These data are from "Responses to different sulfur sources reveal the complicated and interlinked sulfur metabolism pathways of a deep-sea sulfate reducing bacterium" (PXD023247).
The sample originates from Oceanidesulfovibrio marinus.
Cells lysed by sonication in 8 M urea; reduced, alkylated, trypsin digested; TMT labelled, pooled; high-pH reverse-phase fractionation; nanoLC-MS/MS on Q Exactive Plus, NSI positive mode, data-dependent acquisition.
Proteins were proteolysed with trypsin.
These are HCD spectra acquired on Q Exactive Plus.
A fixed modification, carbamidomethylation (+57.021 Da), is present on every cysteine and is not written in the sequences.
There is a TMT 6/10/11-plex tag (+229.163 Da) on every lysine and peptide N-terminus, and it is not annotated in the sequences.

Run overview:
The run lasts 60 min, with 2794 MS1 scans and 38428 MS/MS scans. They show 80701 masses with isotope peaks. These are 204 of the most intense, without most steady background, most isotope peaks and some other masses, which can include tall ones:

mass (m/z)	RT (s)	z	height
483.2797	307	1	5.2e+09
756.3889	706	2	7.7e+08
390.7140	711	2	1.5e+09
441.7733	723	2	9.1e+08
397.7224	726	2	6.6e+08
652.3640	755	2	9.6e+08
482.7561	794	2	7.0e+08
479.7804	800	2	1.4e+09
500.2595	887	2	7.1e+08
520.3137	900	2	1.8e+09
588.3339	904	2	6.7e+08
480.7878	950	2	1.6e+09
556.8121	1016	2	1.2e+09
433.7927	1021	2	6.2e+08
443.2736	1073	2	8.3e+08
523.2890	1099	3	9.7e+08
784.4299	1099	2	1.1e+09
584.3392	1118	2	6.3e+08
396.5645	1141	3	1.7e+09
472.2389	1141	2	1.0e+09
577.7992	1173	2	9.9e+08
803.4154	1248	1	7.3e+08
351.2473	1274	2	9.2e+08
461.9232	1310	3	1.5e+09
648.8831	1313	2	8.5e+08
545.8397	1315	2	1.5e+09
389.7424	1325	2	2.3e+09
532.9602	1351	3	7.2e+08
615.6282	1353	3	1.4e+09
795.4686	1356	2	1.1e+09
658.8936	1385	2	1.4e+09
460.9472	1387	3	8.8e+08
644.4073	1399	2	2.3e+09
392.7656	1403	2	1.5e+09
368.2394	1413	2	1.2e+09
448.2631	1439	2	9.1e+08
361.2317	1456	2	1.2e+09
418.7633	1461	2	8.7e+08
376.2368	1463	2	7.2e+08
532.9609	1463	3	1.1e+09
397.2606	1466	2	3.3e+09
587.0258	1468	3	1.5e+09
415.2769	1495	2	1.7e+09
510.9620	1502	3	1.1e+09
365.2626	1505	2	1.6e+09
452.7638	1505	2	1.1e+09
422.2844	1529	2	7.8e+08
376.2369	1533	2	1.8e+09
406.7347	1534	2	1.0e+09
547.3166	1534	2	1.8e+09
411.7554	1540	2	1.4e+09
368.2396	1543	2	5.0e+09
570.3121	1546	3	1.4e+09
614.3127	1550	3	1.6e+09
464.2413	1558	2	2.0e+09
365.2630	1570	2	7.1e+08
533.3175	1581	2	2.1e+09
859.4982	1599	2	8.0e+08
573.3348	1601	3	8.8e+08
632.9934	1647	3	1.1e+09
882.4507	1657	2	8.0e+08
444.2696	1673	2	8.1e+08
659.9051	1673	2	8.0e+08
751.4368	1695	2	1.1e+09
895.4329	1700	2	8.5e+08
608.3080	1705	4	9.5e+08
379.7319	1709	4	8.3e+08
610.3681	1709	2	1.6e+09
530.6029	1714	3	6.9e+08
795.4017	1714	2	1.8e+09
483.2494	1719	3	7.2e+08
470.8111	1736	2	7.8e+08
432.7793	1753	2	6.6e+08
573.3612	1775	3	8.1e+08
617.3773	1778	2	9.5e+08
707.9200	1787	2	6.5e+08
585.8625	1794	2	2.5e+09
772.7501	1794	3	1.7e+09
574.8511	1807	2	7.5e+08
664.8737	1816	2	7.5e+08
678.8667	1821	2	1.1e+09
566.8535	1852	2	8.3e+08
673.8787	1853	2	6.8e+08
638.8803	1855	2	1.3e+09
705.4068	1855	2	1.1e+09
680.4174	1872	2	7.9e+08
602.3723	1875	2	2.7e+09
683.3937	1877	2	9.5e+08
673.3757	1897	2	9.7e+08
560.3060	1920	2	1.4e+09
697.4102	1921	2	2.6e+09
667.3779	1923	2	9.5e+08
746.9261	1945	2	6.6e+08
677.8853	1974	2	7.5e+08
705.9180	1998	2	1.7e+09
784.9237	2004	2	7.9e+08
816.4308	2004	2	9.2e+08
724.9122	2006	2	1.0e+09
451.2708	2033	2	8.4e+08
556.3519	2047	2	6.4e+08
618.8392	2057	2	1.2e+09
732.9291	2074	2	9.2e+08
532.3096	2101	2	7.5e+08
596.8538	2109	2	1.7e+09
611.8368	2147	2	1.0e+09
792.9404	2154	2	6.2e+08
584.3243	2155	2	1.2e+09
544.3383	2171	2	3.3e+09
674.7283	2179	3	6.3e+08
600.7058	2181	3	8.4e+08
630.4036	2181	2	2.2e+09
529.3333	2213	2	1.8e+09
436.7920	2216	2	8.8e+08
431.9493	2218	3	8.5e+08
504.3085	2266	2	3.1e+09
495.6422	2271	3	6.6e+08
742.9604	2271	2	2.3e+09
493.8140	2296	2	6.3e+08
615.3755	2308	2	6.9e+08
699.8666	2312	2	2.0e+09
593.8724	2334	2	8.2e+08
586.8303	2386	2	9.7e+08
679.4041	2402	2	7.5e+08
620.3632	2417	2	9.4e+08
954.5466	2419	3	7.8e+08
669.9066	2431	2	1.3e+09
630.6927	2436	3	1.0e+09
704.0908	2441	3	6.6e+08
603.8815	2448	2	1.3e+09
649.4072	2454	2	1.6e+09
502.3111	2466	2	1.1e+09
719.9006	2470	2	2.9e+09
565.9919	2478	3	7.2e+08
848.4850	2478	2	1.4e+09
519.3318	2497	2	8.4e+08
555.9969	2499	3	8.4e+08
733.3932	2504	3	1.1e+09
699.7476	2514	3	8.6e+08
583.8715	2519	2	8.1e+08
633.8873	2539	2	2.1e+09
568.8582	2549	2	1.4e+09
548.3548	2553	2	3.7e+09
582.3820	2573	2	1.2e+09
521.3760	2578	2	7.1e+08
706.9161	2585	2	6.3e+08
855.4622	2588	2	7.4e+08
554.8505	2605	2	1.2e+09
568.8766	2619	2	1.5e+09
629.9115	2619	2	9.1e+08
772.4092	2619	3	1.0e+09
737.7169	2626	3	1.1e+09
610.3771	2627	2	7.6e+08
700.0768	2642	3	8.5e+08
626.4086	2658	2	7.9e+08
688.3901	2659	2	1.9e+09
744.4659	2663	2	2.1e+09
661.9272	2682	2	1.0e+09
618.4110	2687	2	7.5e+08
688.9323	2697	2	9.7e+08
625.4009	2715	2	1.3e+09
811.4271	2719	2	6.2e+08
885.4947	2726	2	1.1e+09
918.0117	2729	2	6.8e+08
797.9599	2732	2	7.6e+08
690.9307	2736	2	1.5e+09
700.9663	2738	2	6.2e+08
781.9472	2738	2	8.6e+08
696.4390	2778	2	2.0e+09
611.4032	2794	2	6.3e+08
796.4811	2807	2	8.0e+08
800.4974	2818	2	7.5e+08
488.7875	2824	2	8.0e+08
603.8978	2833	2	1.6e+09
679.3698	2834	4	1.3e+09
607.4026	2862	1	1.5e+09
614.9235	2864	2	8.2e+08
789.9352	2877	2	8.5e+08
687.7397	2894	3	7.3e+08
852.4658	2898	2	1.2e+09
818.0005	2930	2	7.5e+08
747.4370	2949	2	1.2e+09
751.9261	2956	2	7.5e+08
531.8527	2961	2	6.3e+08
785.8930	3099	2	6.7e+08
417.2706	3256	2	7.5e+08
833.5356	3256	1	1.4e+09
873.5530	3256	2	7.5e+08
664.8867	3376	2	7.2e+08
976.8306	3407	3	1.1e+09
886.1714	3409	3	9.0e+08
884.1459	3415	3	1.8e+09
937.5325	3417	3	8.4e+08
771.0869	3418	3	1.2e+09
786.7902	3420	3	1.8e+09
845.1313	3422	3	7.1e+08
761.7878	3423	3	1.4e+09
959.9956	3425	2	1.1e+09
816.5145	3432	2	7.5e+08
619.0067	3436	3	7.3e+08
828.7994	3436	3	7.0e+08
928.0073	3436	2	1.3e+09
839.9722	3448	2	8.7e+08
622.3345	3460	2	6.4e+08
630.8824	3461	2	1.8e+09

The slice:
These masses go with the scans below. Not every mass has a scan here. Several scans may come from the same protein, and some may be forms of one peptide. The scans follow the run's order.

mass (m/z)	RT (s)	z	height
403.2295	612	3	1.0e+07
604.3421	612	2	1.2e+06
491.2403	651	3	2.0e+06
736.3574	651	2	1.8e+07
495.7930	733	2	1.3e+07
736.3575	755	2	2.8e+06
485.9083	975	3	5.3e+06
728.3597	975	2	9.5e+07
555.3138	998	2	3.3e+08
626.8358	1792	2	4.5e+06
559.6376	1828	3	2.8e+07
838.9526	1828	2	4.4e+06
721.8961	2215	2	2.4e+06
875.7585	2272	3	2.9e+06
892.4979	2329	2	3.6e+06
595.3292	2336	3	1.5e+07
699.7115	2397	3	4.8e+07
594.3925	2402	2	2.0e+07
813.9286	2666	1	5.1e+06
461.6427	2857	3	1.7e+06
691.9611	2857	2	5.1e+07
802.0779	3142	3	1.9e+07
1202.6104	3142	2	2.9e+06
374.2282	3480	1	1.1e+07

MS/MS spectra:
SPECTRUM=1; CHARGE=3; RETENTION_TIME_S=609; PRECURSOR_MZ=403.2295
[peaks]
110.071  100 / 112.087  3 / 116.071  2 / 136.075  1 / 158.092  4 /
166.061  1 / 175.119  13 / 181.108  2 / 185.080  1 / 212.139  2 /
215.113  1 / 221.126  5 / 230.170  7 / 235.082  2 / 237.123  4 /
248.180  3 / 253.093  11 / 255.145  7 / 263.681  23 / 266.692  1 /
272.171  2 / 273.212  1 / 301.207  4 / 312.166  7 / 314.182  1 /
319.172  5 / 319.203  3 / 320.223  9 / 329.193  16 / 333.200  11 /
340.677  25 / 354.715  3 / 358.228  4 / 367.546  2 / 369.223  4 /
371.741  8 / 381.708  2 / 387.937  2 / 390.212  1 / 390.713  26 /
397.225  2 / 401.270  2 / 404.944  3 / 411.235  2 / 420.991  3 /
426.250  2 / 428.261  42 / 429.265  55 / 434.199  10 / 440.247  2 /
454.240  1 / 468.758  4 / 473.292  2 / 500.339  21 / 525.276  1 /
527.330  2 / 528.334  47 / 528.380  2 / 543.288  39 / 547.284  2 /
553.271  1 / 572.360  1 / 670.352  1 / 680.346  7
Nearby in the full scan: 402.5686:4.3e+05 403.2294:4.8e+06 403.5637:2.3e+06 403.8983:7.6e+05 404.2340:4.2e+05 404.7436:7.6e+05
Annotation: 110.071: H immonium, 429.265: b3, 528.334: b4, 428.261: y4, 543.288: y5, 390.713: b6 2+, 340.677: y6 2+, 500.339: a4, 329.193: y3, 175.119: y1, 253.093: HD internal, 333.200: b5 2+, 255.145: y2-NH3, 680.346: y6, 230.170: cleaved tag, 312.166: y3-NH3, 468.758: b8 2+, 158.092: y1-NH3, 301.207: b1, 112.087: R-NH3 immonium, 272.171: y2, 440.247: b7 2+, 397.225: parent-H2O 3+, 411.235: y4-NH3, 381.708: b6-H2O 2+, 401.270: a3, 390.212: y7 2+, 454.240: y9 2+, 273.212: a1, 525.276: y5-H2O
Putative peptide: AAGVHDVGPR, high, 99%

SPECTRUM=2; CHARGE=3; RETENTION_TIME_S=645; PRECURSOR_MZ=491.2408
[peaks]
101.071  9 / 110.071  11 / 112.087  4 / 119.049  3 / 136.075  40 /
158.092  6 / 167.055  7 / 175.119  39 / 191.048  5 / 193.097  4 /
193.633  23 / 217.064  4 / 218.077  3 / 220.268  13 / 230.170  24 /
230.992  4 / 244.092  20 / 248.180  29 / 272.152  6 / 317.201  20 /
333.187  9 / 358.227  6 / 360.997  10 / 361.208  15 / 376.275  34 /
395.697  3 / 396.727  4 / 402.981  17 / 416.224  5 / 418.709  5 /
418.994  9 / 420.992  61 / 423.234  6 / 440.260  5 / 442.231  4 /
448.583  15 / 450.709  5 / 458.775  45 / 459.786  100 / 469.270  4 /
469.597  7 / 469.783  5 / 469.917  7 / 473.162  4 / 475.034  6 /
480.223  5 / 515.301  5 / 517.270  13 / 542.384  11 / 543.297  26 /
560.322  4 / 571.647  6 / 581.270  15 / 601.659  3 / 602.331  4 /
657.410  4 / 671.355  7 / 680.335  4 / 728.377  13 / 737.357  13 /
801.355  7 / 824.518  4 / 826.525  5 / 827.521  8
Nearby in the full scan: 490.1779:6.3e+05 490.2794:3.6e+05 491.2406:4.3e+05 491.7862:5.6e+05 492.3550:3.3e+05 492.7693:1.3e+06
Annotation: 136.075: Y immonium, 175.119: y1, 543.297: b3, 230.170: cleaved tag, 317.201: b1, 581.270: y5, 728.377: b5, 517.270: y5-CH4SO, 737.357: y7-CH4SO, 333.187: y3, 101.071: Q immonium, 671.355: b4, 801.355: y7, 158.092: y1-NH3, 416.224: y4-CH4SO, 480.223: y4, 515.301: a3, 680.335: y6-CH4SO, 112.087: R-NH3 immonium
Putative peptide: SPEQGYTM(+15.99)ASR, high, 99%

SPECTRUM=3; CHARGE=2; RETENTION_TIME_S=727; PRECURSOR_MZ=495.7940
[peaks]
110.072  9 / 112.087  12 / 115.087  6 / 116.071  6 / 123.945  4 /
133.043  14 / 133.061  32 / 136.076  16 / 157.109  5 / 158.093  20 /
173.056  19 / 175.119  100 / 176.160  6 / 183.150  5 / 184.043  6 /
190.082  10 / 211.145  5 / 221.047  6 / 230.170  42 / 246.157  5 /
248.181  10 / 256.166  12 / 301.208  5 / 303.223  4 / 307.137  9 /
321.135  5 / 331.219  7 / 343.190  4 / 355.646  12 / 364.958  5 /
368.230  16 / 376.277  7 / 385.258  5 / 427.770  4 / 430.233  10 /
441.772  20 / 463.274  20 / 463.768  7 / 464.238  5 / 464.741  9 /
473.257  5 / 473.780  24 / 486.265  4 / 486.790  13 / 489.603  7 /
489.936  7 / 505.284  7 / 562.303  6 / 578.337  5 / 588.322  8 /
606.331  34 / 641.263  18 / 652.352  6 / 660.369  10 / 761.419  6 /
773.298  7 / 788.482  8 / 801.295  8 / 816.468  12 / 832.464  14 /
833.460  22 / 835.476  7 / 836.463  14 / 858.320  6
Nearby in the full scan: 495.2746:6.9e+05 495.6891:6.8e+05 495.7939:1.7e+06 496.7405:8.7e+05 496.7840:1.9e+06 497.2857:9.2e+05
Annotation: 175.119: y1, 230.170: cleaved tag, 606.331: b4, 158.093: y1-NH3, 368.230: y3-NH3, 486.790: parent-H2O 2+, 816.468: b6, 112.087: R-NH3 immonium, 660.369: y6, 588.322: b4-H2O, 505.284: b3, 331.219: b1, 157.109: y1-H2O, 385.258: y3, 578.337: a4, 303.223: a1
Putative peptide: TSSTPLR, medium, 80%

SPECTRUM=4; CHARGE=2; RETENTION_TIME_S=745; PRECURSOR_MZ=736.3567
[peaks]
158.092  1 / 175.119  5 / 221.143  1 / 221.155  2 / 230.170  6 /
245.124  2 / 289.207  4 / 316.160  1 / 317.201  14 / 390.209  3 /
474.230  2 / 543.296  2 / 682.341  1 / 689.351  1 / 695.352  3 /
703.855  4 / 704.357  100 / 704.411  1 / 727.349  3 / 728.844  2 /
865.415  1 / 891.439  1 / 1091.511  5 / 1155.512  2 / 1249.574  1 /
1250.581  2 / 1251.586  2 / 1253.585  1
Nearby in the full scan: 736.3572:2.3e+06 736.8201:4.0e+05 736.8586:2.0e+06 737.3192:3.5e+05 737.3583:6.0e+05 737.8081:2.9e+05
The same neutral mass as scan 2, at another charge, but 2 min later. Recurring here: scan 2's b1, b3 and y1.
Annotation: 704.357: parent-CH4SO 2+, 317.201: b1, 230.170: cleaved tag, 1091.511: y10-CH4SO, 175.119: y1, 289.207: a1, 727.349: parent-H2O 2+, 1155.512: y10, 543.296: b3, 245.124: y2-NH3, 865.415: y8-CH4SO, 158.092: y1-NH3, 316.160: y3-NH3, 891.439: b6
Putative peptide: SPEQGYTM(+15.99)ASR, fairly high, 90%

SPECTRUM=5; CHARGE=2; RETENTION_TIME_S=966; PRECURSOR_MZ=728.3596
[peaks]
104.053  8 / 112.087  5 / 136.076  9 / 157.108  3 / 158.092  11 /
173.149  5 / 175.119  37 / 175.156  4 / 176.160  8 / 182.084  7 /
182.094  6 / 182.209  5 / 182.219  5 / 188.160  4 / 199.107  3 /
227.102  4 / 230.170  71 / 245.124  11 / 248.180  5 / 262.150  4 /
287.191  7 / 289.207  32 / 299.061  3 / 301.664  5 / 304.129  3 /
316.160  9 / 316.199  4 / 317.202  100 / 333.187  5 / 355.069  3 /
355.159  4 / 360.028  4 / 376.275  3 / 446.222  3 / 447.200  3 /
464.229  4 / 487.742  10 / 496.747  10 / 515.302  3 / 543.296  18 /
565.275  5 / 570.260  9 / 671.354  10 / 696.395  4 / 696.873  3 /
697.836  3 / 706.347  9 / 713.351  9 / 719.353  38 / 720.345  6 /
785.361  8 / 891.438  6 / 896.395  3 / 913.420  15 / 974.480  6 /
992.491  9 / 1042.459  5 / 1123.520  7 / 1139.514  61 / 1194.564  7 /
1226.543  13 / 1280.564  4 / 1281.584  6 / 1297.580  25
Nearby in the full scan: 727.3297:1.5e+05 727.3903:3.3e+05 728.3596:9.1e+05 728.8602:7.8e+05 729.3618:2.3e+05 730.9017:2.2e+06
Compared with scan 4, this peptide measures about 15.99 Da lighter. The peaks in common include scan 4's b1, b3, b6 and y1. Moved by the same mass: scan 4's y10 to 1139.514.
Annotation: 317.202: b1, 230.170: cleaved tag, 1139.514: y10, 719.353: parent-H2O 2+, 175.119: y1, 289.207: a1, 543.296: b3, 913.420: y8, 245.124: y2-NH3, 158.092: y1-NH3, 671.354: b4, 992.491: b7, 570.260: y10 2+, 136.076: Y immonium, 316.160: y3-NH3, 104.053: M immonium, 785.361: y7, 1123.520: b8, 1194.564: b9, 1281.584: b10, 891.438: b6, 974.480: b7-H2O, 112.087: R-NH3 immonium, 333.187: y3, 565.275: y5, 1042.459: y9, 227.102: PE internal, 262.150: y2, 464.229: y4, 355.159: PEQ internal, 447.200: y4-NH3, 515.302: a3, 446.222: y4-H2O, 157.108: y1-H2O, 199.107: PE-CO internal, 896.395: y8-NH3
Putative peptide: SPEQGYTMASR, high, 99%

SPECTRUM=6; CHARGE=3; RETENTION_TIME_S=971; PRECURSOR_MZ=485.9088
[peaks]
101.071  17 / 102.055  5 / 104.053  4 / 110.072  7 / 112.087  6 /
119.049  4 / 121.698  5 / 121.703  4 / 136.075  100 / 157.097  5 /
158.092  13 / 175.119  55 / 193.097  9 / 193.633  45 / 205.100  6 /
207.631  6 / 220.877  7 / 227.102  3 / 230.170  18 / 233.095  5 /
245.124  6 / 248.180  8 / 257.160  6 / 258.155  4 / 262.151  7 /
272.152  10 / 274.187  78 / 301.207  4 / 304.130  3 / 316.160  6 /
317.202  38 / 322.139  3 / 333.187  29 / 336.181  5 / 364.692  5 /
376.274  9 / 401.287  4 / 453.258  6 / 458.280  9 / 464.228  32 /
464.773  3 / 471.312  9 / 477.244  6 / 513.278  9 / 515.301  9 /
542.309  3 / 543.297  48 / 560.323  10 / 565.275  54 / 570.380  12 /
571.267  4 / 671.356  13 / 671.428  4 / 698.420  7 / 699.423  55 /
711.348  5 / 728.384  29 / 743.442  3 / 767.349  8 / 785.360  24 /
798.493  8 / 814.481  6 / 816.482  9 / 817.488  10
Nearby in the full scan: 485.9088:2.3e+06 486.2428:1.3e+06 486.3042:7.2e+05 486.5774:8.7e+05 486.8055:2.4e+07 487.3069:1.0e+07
The same neutral mass as scan 5, in a different charge state and at about the same time. Shared peaks include scan 5's b3, b4, y1, y2, y3, y4, y5 and y7.
Annotation: 136.075: Y immonium, 175.119: y1, 565.275: y5, 543.297: b3, 317.202: b1, 464.228: y4, 333.187: y3, 785.360: y7, 230.170: cleaved tag, 101.071: Q immonium, 671.356: b4, 158.092: y1-NH3, 515.301: a3, 767.349: y7-H2O, 262.151: y2, 205.100: TM-CO internal, 245.124: y2-NH3, 112.087: R-NH3 immonium, 316.160: y3-NH3, 711.348: b5-NH3, 102.055: E immonium, 233.095: TM internal, 104.053: M immonium, 304.130: TMA internal, 322.139: GYT internal, 227.102: PE internal
Putative peptide: SPEQGYTMASR, high, 99%

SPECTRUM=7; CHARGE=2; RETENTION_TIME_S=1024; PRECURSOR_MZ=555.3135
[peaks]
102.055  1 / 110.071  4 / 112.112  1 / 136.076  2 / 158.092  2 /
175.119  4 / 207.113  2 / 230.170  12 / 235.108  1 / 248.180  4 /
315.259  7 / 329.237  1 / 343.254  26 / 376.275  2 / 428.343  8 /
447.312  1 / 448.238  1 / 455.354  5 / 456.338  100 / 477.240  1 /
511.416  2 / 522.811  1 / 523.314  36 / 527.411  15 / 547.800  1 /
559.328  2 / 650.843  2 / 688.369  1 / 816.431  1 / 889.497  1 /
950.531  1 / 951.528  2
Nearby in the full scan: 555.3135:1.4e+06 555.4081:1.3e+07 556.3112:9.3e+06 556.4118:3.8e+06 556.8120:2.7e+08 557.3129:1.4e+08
Annotation: none
Putative peptide: unidentified

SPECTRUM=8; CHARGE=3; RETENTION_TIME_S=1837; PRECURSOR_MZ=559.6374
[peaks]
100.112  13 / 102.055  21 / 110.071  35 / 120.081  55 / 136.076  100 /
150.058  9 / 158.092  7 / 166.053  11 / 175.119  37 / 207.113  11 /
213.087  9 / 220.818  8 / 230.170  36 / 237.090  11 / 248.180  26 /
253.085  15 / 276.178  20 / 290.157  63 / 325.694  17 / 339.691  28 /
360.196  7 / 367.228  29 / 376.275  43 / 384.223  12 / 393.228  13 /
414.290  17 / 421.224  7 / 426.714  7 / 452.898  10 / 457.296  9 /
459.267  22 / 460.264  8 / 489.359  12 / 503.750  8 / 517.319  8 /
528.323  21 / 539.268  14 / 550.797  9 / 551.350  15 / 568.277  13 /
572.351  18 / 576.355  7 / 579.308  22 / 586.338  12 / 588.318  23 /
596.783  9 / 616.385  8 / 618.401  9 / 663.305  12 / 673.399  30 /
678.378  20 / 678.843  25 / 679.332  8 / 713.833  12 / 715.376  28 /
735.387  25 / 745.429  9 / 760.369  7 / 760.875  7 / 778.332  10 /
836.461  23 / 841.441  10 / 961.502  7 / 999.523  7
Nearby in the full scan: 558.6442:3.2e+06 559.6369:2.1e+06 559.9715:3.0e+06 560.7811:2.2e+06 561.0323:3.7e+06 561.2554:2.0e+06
Annotation: 136.076: Y immonium, 290.157: b3 2+, 175.119: y1, 230.170: cleaved tag, 110.071: H immonium, 673.399: y6, 367.228: b1, 339.691: b4 2+, 836.461: y7, 579.308: b3, 459.267: y4, 678.378: b4, 572.351: y5, 841.441: b5, 421.224: b5 2+, 360.196: y3, 158.092: y1-NH3, 999.523: y8
Putative peptide: HPDVYYTLVNAR, high, 99%

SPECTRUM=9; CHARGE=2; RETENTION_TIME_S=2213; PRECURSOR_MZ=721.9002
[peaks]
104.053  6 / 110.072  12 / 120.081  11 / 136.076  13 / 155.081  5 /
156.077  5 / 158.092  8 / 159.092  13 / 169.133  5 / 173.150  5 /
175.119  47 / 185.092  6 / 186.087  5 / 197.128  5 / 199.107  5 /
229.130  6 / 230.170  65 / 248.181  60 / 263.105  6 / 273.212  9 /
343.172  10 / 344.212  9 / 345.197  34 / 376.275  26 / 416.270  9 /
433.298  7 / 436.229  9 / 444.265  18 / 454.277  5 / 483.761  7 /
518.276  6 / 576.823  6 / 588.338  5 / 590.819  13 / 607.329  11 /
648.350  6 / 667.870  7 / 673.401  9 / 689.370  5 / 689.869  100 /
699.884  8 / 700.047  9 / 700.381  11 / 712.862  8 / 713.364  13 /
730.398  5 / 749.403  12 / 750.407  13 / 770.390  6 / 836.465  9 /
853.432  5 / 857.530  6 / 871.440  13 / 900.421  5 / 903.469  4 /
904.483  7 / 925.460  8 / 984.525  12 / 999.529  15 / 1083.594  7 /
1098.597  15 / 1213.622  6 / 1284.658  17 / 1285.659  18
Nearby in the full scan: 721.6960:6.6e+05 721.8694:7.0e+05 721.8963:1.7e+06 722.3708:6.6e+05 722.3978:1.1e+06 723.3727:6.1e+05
Relative to scan 8, the neutral mass is about 234.10 Da lighter. The peaks in common include scan 8's y1, y6, y7 and y8. Moved by the same mass: scan 8's b3 to 345.197 (b1 here), b4 to 444.265 (b2 here), b5 to 607.329 (b3 here).
Annotation: 230.170: cleaved tag, 175.119: y1, 345.197: b1, 444.265: b2, 999.529: y8, 1098.597: y9, 136.076: Y immonium, 871.440: b5, 984.525: b6, 607.329: b3, 343.172: y3-NH3, 416.270: a2, 836.465: y7, 673.401: y6, 158.092: y1-NH3, 1083.594: b7, 770.390: b4, 229.130: y2-NH3, 853.432: b5-H2O
Putative peptide: DVYYTLVNAR, high, 99%

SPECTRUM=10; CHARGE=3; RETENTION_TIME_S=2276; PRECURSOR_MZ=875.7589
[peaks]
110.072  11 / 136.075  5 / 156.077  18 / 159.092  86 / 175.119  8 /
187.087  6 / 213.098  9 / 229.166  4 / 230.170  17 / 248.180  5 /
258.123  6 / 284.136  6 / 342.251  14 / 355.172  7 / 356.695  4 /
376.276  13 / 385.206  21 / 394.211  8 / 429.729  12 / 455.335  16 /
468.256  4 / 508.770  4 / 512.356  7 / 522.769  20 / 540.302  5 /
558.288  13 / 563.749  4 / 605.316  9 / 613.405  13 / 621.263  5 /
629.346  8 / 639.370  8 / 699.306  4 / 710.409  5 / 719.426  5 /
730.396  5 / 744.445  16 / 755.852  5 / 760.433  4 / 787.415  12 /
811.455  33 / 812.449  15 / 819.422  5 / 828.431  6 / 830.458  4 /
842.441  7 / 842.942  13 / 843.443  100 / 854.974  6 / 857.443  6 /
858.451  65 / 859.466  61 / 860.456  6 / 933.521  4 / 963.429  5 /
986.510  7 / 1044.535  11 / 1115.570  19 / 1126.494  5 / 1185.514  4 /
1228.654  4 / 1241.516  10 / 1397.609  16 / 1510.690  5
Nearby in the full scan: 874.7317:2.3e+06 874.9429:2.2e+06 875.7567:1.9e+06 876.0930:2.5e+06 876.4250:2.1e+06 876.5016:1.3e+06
Annotation: 159.092: W immonium, 858.451: b7, 385.206: IGVD internal, 1115.570: b9, 156.077: y1, 230.170: cleaved tag, 1397.609: y13, 787.415: b6, 110.072: H immonium, 1044.535: b8, 1241.516: y11, 213.098: y2, 605.316: y6, 629.346: b4, 355.172: y4, 284.136: y3, 136.075: Y immonium, 1126.494: y10, 1510.690: y14, 963.429: y9, 755.852: y14 2+, 621.263: y11 2+, 730.396: b5, 830.458: a7, 563.749: y10 2+, 699.306: y13 2+, 1228.654: b10, 468.256: y5
Putative peptide: AAQETGAWAIGVDYDQDHLAAGH, high, 99%

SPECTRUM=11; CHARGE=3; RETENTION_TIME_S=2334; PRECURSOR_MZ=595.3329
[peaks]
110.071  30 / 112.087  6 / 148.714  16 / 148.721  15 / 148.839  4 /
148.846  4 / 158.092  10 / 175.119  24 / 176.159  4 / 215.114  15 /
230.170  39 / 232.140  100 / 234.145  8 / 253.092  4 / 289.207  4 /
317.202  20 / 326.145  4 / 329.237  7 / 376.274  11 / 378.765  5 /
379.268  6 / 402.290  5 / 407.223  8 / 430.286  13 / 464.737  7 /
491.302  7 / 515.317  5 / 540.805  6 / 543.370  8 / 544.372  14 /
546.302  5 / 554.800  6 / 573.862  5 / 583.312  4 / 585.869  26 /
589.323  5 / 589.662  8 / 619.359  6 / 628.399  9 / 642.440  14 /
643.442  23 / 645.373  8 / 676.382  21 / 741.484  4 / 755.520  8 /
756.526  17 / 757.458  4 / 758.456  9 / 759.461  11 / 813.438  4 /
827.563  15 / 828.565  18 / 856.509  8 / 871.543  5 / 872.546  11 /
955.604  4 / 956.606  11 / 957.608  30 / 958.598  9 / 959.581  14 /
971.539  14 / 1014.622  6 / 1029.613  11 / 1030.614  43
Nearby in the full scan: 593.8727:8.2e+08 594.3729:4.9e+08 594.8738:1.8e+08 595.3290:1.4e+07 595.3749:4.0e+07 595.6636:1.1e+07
Annotation: 230.170: cleaved tag, 110.071: H immonium, 676.382: y4, 971.539: b6, 376.274: y1, 628.399: b3, 589.662: parent-H2O 3+ isotope, 856.509: b5, 407.223: y5 2+, 464.737: y6 2+, 491.302: y2, 329.237: b1, 619.359: y3, 554.800: b7 2+, 515.317: b2, 589.323: parent-H2O 3+, 741.484: b4, 583.312: b8 2+, 813.438: y5
Putative peptide: VWILDDHGQDK, high, 99%
Likely also present: SIIVLAEGR (2+), giving 175.119: y1, 232.140: y2, 430.286: b2, 543.370: b3, 642.440: b4, 755.520: b5, 757.458: y7, 955.604: b7

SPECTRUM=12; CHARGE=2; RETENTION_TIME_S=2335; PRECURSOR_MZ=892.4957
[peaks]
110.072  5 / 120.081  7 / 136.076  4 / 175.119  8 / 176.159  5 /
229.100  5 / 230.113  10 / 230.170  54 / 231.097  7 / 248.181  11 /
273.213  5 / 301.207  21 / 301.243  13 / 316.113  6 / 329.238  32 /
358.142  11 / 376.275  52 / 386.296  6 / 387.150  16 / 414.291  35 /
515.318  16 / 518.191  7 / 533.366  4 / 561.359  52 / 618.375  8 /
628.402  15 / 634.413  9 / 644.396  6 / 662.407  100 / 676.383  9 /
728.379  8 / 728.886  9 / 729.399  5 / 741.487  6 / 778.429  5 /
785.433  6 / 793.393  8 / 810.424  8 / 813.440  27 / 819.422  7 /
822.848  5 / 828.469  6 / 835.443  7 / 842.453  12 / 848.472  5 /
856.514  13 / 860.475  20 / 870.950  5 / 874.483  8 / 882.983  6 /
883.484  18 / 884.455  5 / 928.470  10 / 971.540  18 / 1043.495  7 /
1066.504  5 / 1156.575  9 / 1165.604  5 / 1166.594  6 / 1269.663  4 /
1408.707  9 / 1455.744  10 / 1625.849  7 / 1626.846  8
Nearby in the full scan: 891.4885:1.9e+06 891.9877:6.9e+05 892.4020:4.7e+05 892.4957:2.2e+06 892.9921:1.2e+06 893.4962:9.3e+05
Same neutral mass as scan 11, at another charge and at about the same time. The peaks in common include that scan's b2, b3, b4, b5, b6, y1, y4 and y5.
Annotation: 230.170: cleaved tag, 376.275: y1, 329.238: b1, 813.440: y5, 971.540: b6, 883.484: parent-H2O 2+, 515.318: b2, 628.402: b3, 856.514: b5, 301.243: a1, 928.470: y6, 1455.744: y10, 728.886: y10 2+ isotope, 676.383: y4, 1156.575: y8, 1408.707: b10, 728.379: y10 2+, 1043.495: y7, 741.487: b4, 110.072: H immonium, 1269.663: y9
Putative peptide: VWILDDHGQDK, high, 99%

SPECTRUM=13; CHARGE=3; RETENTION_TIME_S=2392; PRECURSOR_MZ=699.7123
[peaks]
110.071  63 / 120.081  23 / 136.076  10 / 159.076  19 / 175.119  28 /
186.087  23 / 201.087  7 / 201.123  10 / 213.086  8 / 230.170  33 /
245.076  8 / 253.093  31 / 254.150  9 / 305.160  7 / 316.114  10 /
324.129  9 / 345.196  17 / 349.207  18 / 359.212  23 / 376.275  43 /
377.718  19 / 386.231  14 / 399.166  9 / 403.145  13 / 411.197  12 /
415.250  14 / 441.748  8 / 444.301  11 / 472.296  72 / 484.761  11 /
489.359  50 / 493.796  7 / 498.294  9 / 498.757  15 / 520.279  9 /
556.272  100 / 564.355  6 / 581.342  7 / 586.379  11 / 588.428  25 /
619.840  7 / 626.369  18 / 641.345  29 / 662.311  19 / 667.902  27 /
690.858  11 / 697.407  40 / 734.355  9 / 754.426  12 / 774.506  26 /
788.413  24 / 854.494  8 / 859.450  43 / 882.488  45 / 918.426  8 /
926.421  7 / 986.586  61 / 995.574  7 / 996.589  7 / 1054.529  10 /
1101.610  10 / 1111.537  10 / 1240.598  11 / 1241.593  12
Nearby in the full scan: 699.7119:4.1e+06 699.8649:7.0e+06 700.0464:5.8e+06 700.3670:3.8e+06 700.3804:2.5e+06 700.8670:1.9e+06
Annotation: 556.272: b8 2+, 110.071: H immonium, 986.586: y6, 489.359: y2, 859.450: b6, 376.275: y1, 230.170: cleaved tag, 253.093: HD internal, 641.345: b4, 774.506: y4, 588.428: y3, 788.413: b5, 120.081: F immonium, 662.311: b10 2+, 498.757: b7 2+, 415.250: b2, 1101.610: y7, 1111.537: b8, 324.129: AHD internal, 399.166: PDW internal, 213.086: DP internal, 619.840: y8 2+, 493.796: y6 2+
Putative peptide: ANPEFAHDPDWVLK, high, 99%

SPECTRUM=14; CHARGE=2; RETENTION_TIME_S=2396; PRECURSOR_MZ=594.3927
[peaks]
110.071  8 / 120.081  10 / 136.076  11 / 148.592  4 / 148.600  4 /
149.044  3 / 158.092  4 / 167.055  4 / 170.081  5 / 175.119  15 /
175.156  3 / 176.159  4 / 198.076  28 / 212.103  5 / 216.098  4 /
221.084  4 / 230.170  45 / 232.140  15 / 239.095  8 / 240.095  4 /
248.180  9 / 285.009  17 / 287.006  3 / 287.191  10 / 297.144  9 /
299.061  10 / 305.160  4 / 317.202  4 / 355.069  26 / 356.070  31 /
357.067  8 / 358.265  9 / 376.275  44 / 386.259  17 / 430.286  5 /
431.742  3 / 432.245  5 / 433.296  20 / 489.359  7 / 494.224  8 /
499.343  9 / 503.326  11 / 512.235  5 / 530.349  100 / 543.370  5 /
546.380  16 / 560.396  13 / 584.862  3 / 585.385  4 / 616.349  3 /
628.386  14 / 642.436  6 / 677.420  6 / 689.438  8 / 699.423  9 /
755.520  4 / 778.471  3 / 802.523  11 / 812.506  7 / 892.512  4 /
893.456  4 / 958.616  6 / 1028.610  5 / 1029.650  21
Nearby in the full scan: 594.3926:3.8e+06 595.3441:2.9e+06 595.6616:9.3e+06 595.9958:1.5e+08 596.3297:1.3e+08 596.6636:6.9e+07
Annotation: 230.170: cleaved tag, 376.275: y1, 386.259: b2, 628.386: b4, 560.396: y3, 802.523: y5, 287.191: b1, 699.423: b5, 358.265: a2, 499.343: b3, 689.438: y4, 489.359: y2, 812.506: b6, 543.370: y3-NH3, 585.385: parent-H2O 2+
Putative peptide: GVLEALK, high, 99%

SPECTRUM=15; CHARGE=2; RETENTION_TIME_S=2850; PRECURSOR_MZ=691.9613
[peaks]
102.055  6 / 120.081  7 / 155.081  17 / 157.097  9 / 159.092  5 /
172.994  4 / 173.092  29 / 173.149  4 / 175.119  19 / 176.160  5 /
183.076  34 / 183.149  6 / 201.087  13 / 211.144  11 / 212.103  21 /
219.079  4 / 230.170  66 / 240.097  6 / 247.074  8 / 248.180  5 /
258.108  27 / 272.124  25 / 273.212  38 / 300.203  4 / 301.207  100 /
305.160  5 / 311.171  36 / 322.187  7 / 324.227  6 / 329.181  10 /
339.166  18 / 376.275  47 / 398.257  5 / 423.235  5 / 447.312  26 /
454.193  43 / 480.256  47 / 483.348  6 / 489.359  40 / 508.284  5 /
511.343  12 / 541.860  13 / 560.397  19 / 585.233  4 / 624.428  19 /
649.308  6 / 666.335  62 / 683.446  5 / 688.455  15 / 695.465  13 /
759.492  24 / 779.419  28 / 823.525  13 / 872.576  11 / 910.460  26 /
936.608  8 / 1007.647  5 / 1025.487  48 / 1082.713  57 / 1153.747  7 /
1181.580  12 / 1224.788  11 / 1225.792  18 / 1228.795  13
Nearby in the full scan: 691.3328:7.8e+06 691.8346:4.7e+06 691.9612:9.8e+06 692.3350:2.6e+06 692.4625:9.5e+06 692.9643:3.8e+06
Annotation: 301.207: b1, 230.170: cleaved tag, 1082.713: y8, 376.275: y1, 273.212: a1, 447.312: y2, 759.492: y5, 560.397: y3, 624.428: b4, 688.455: y4, 541.860: y8 2+, 695.465: b5, 823.525: b6, 511.343: b3, 872.576: y6, 936.608: b7, 324.227: PLL internal, 483.348: a3, 683.446: parent-NH3 2+, 1007.647: b8, 398.257: b2
Putative peptide: APLLAQLAK, high, 99%

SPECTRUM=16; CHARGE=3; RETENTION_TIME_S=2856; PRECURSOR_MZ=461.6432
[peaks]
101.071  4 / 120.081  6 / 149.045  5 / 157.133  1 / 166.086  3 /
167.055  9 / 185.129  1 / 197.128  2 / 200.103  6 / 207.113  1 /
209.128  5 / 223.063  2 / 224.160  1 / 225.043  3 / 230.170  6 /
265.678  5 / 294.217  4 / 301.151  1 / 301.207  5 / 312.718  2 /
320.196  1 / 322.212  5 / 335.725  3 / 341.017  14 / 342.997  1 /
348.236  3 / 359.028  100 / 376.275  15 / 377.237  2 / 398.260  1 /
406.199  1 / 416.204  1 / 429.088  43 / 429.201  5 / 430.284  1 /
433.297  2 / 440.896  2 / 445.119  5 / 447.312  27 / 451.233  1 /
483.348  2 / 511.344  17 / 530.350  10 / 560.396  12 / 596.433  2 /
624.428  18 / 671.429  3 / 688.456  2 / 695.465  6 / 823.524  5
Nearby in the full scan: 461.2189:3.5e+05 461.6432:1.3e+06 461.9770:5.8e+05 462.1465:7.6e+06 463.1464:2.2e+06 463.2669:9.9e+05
Same neutral mass as scan 15, in a different charge state and at about the same time. The peaks in common include that scan's b3, b4, b5, b6, y1, y2, y3 and y4.
Annotation: 447.312: y2, 624.428: b4, 511.344: b3, 376.275: y1, 560.396: y3, 695.465: b5, 230.170: cleaved tag, 823.524: b6, 301.207: b1, 101.071: Q immonium, 671.429: y4-NH3, 688.456: y4, 596.433: a4, 483.348: a3, 430.284: y2-NH3, 224.160: y2 2+, 398.260: b2
Putative peptide: APLLAQLAK, high, 99%

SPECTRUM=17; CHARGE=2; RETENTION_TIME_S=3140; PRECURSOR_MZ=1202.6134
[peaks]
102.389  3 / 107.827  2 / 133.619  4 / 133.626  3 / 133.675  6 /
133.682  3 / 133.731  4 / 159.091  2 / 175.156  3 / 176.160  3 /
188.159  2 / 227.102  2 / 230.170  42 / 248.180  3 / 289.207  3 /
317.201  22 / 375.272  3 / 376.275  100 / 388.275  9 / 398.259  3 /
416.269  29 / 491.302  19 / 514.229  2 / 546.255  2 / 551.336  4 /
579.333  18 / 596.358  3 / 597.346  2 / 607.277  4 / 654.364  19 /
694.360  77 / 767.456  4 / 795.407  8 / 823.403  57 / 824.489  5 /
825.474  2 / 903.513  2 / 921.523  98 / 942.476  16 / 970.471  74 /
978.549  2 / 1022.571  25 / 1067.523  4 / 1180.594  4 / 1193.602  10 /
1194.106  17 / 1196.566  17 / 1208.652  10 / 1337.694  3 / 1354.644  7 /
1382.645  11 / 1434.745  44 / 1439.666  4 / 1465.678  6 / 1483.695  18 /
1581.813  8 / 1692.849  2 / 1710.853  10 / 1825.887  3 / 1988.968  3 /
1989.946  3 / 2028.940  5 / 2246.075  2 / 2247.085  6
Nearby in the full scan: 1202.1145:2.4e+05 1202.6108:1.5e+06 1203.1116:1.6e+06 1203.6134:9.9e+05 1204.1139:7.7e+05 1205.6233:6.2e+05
Annotation: 376.275: y1, 921.523: y6, 694.360: b4, 970.471: b6, 823.403: b5, 1434.745: y10, 230.170: cleaved tag, 416.269: b2, 1022.571: y7, 317.201: b1, 654.364: y3, 491.302: y2, 1483.695: b10, 579.333: b3, 1194.106: parent-H2O 2+ isotope, 1196.566: b8, 942.476: a6, 1382.645: b9, 1208.652: y8, 1193.602: parent-H2O 2+, 1710.853: y12, 388.275: a2, 1581.813: y11, 795.407: a5, 1354.644: a9, 1465.678: b10-H2O, 2028.940: b15, 767.456: y4, 551.336: a3, 1067.523: b7, 1337.694: y9, 289.207: a1, 1825.887: y13, 398.259: b2-H2O, 903.513: y6-H2O, 227.102: PE internal, 1692.849: y12-H2O, 514.229: PEWT internal, 159.091: W immonium, 546.255: PGLYD internal
Putative peptide: SVYDEFPEWTPGLYDK, high, 99%

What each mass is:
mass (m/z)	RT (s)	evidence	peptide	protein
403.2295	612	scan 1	AAGVHDVGPR	BMP family ABC transporter substrate-binding protein (A0ABX6NHT7)
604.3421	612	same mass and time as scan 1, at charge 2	AAGVHDVGPR	BMP family ABC transporter substrate-binding protein (A0ABX6NHT7)
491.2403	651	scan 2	SPEQGYTM(+15.99)ASR	BMP family ABC transporter substrate-binding protein (A0ABX6NHT7)
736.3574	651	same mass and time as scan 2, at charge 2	SPEQGYTM(+15.99)ASR	BMP family ABC transporter substrate-binding protein (A0ABX6NHT7)
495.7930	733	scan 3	TSSTPLR (uncertain)	Glycosyltransferase (A0A6P1ZMK6), if the peptide is right
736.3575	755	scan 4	SPEQGYTM(+15.99)ASR	BMP family ABC transporter substrate-binding protein (A0ABX6NHT7)
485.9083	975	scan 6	SPEQGYTMASR	BMP family ABC transporter substrate-binding protein (A0ABX6NHT7)
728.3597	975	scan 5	SPEQGYTMASR	BMP family ABC transporter substrate-binding protein (A0ABX6NHT7)
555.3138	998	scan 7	unknown	-
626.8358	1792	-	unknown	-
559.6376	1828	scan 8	HPDVYYTLVNAR	BMP family ABC transporter substrate-binding protein (A0ABX6NHT7)
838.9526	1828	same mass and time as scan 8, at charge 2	HPDVYYTLVNAR	BMP family ABC transporter substrate-binding protein (A0ABX6NHT7)
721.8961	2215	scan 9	DVYYTLVNAR	BMP family ABC transporter substrate-binding protein (A0ABX6NHT7)
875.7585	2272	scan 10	AAQETGAWAIGVDYDQDHLAAGH	BMP family ABC transporter substrate-binding protein (A0ABX6NHT7)
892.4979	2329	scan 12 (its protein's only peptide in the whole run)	VWILDDHGQDK	Thioredoxin 1 (A0ABX6NK26) (rests on one peptide)
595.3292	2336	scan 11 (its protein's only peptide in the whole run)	VWILDDHGQDK	Thioredoxin 1 (A0ABX6NK26) (rests on one peptide)
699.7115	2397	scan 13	ANPEFAHDPDWVLK	Glycosyltransferase (A0A6P1ZMK6)
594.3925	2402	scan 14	GVLEALK	BMP family ABC transporter substrate-binding protein (A0ABX6NHT7)
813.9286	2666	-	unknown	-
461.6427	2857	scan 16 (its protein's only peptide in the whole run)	APLLAQLAK	Nitrilase (A0ABX6NGA2) (rests on one peptide)
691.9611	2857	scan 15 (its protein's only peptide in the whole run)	APLLAQLAK	Nitrilase (A0ABX6NGA2) (rests on one peptide)
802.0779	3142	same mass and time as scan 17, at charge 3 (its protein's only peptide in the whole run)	SVYDEFPEWTPGLYDK	DctP family TRAP transporter solute-binding subunit (A0ABX6NCU5) (rests on one peptide)
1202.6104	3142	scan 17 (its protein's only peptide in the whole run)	SVYDEFPEWTPGLYDK	DctP family TRAP transporter solute-binding subunit (A0ABX6NCU5) (rests on one peptide)
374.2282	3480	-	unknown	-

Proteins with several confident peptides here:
- Scans 1, 2, 4, 5, 6, 8, 9, 10 and 14: 6 peptides of BMP family ABC transporter substrate-binding protein (E8L03_10130, A0ABX6NHT7). These scans cover residues 164-175, 228-237, 257-267, 290-312 and 366-372 of its 392 residues.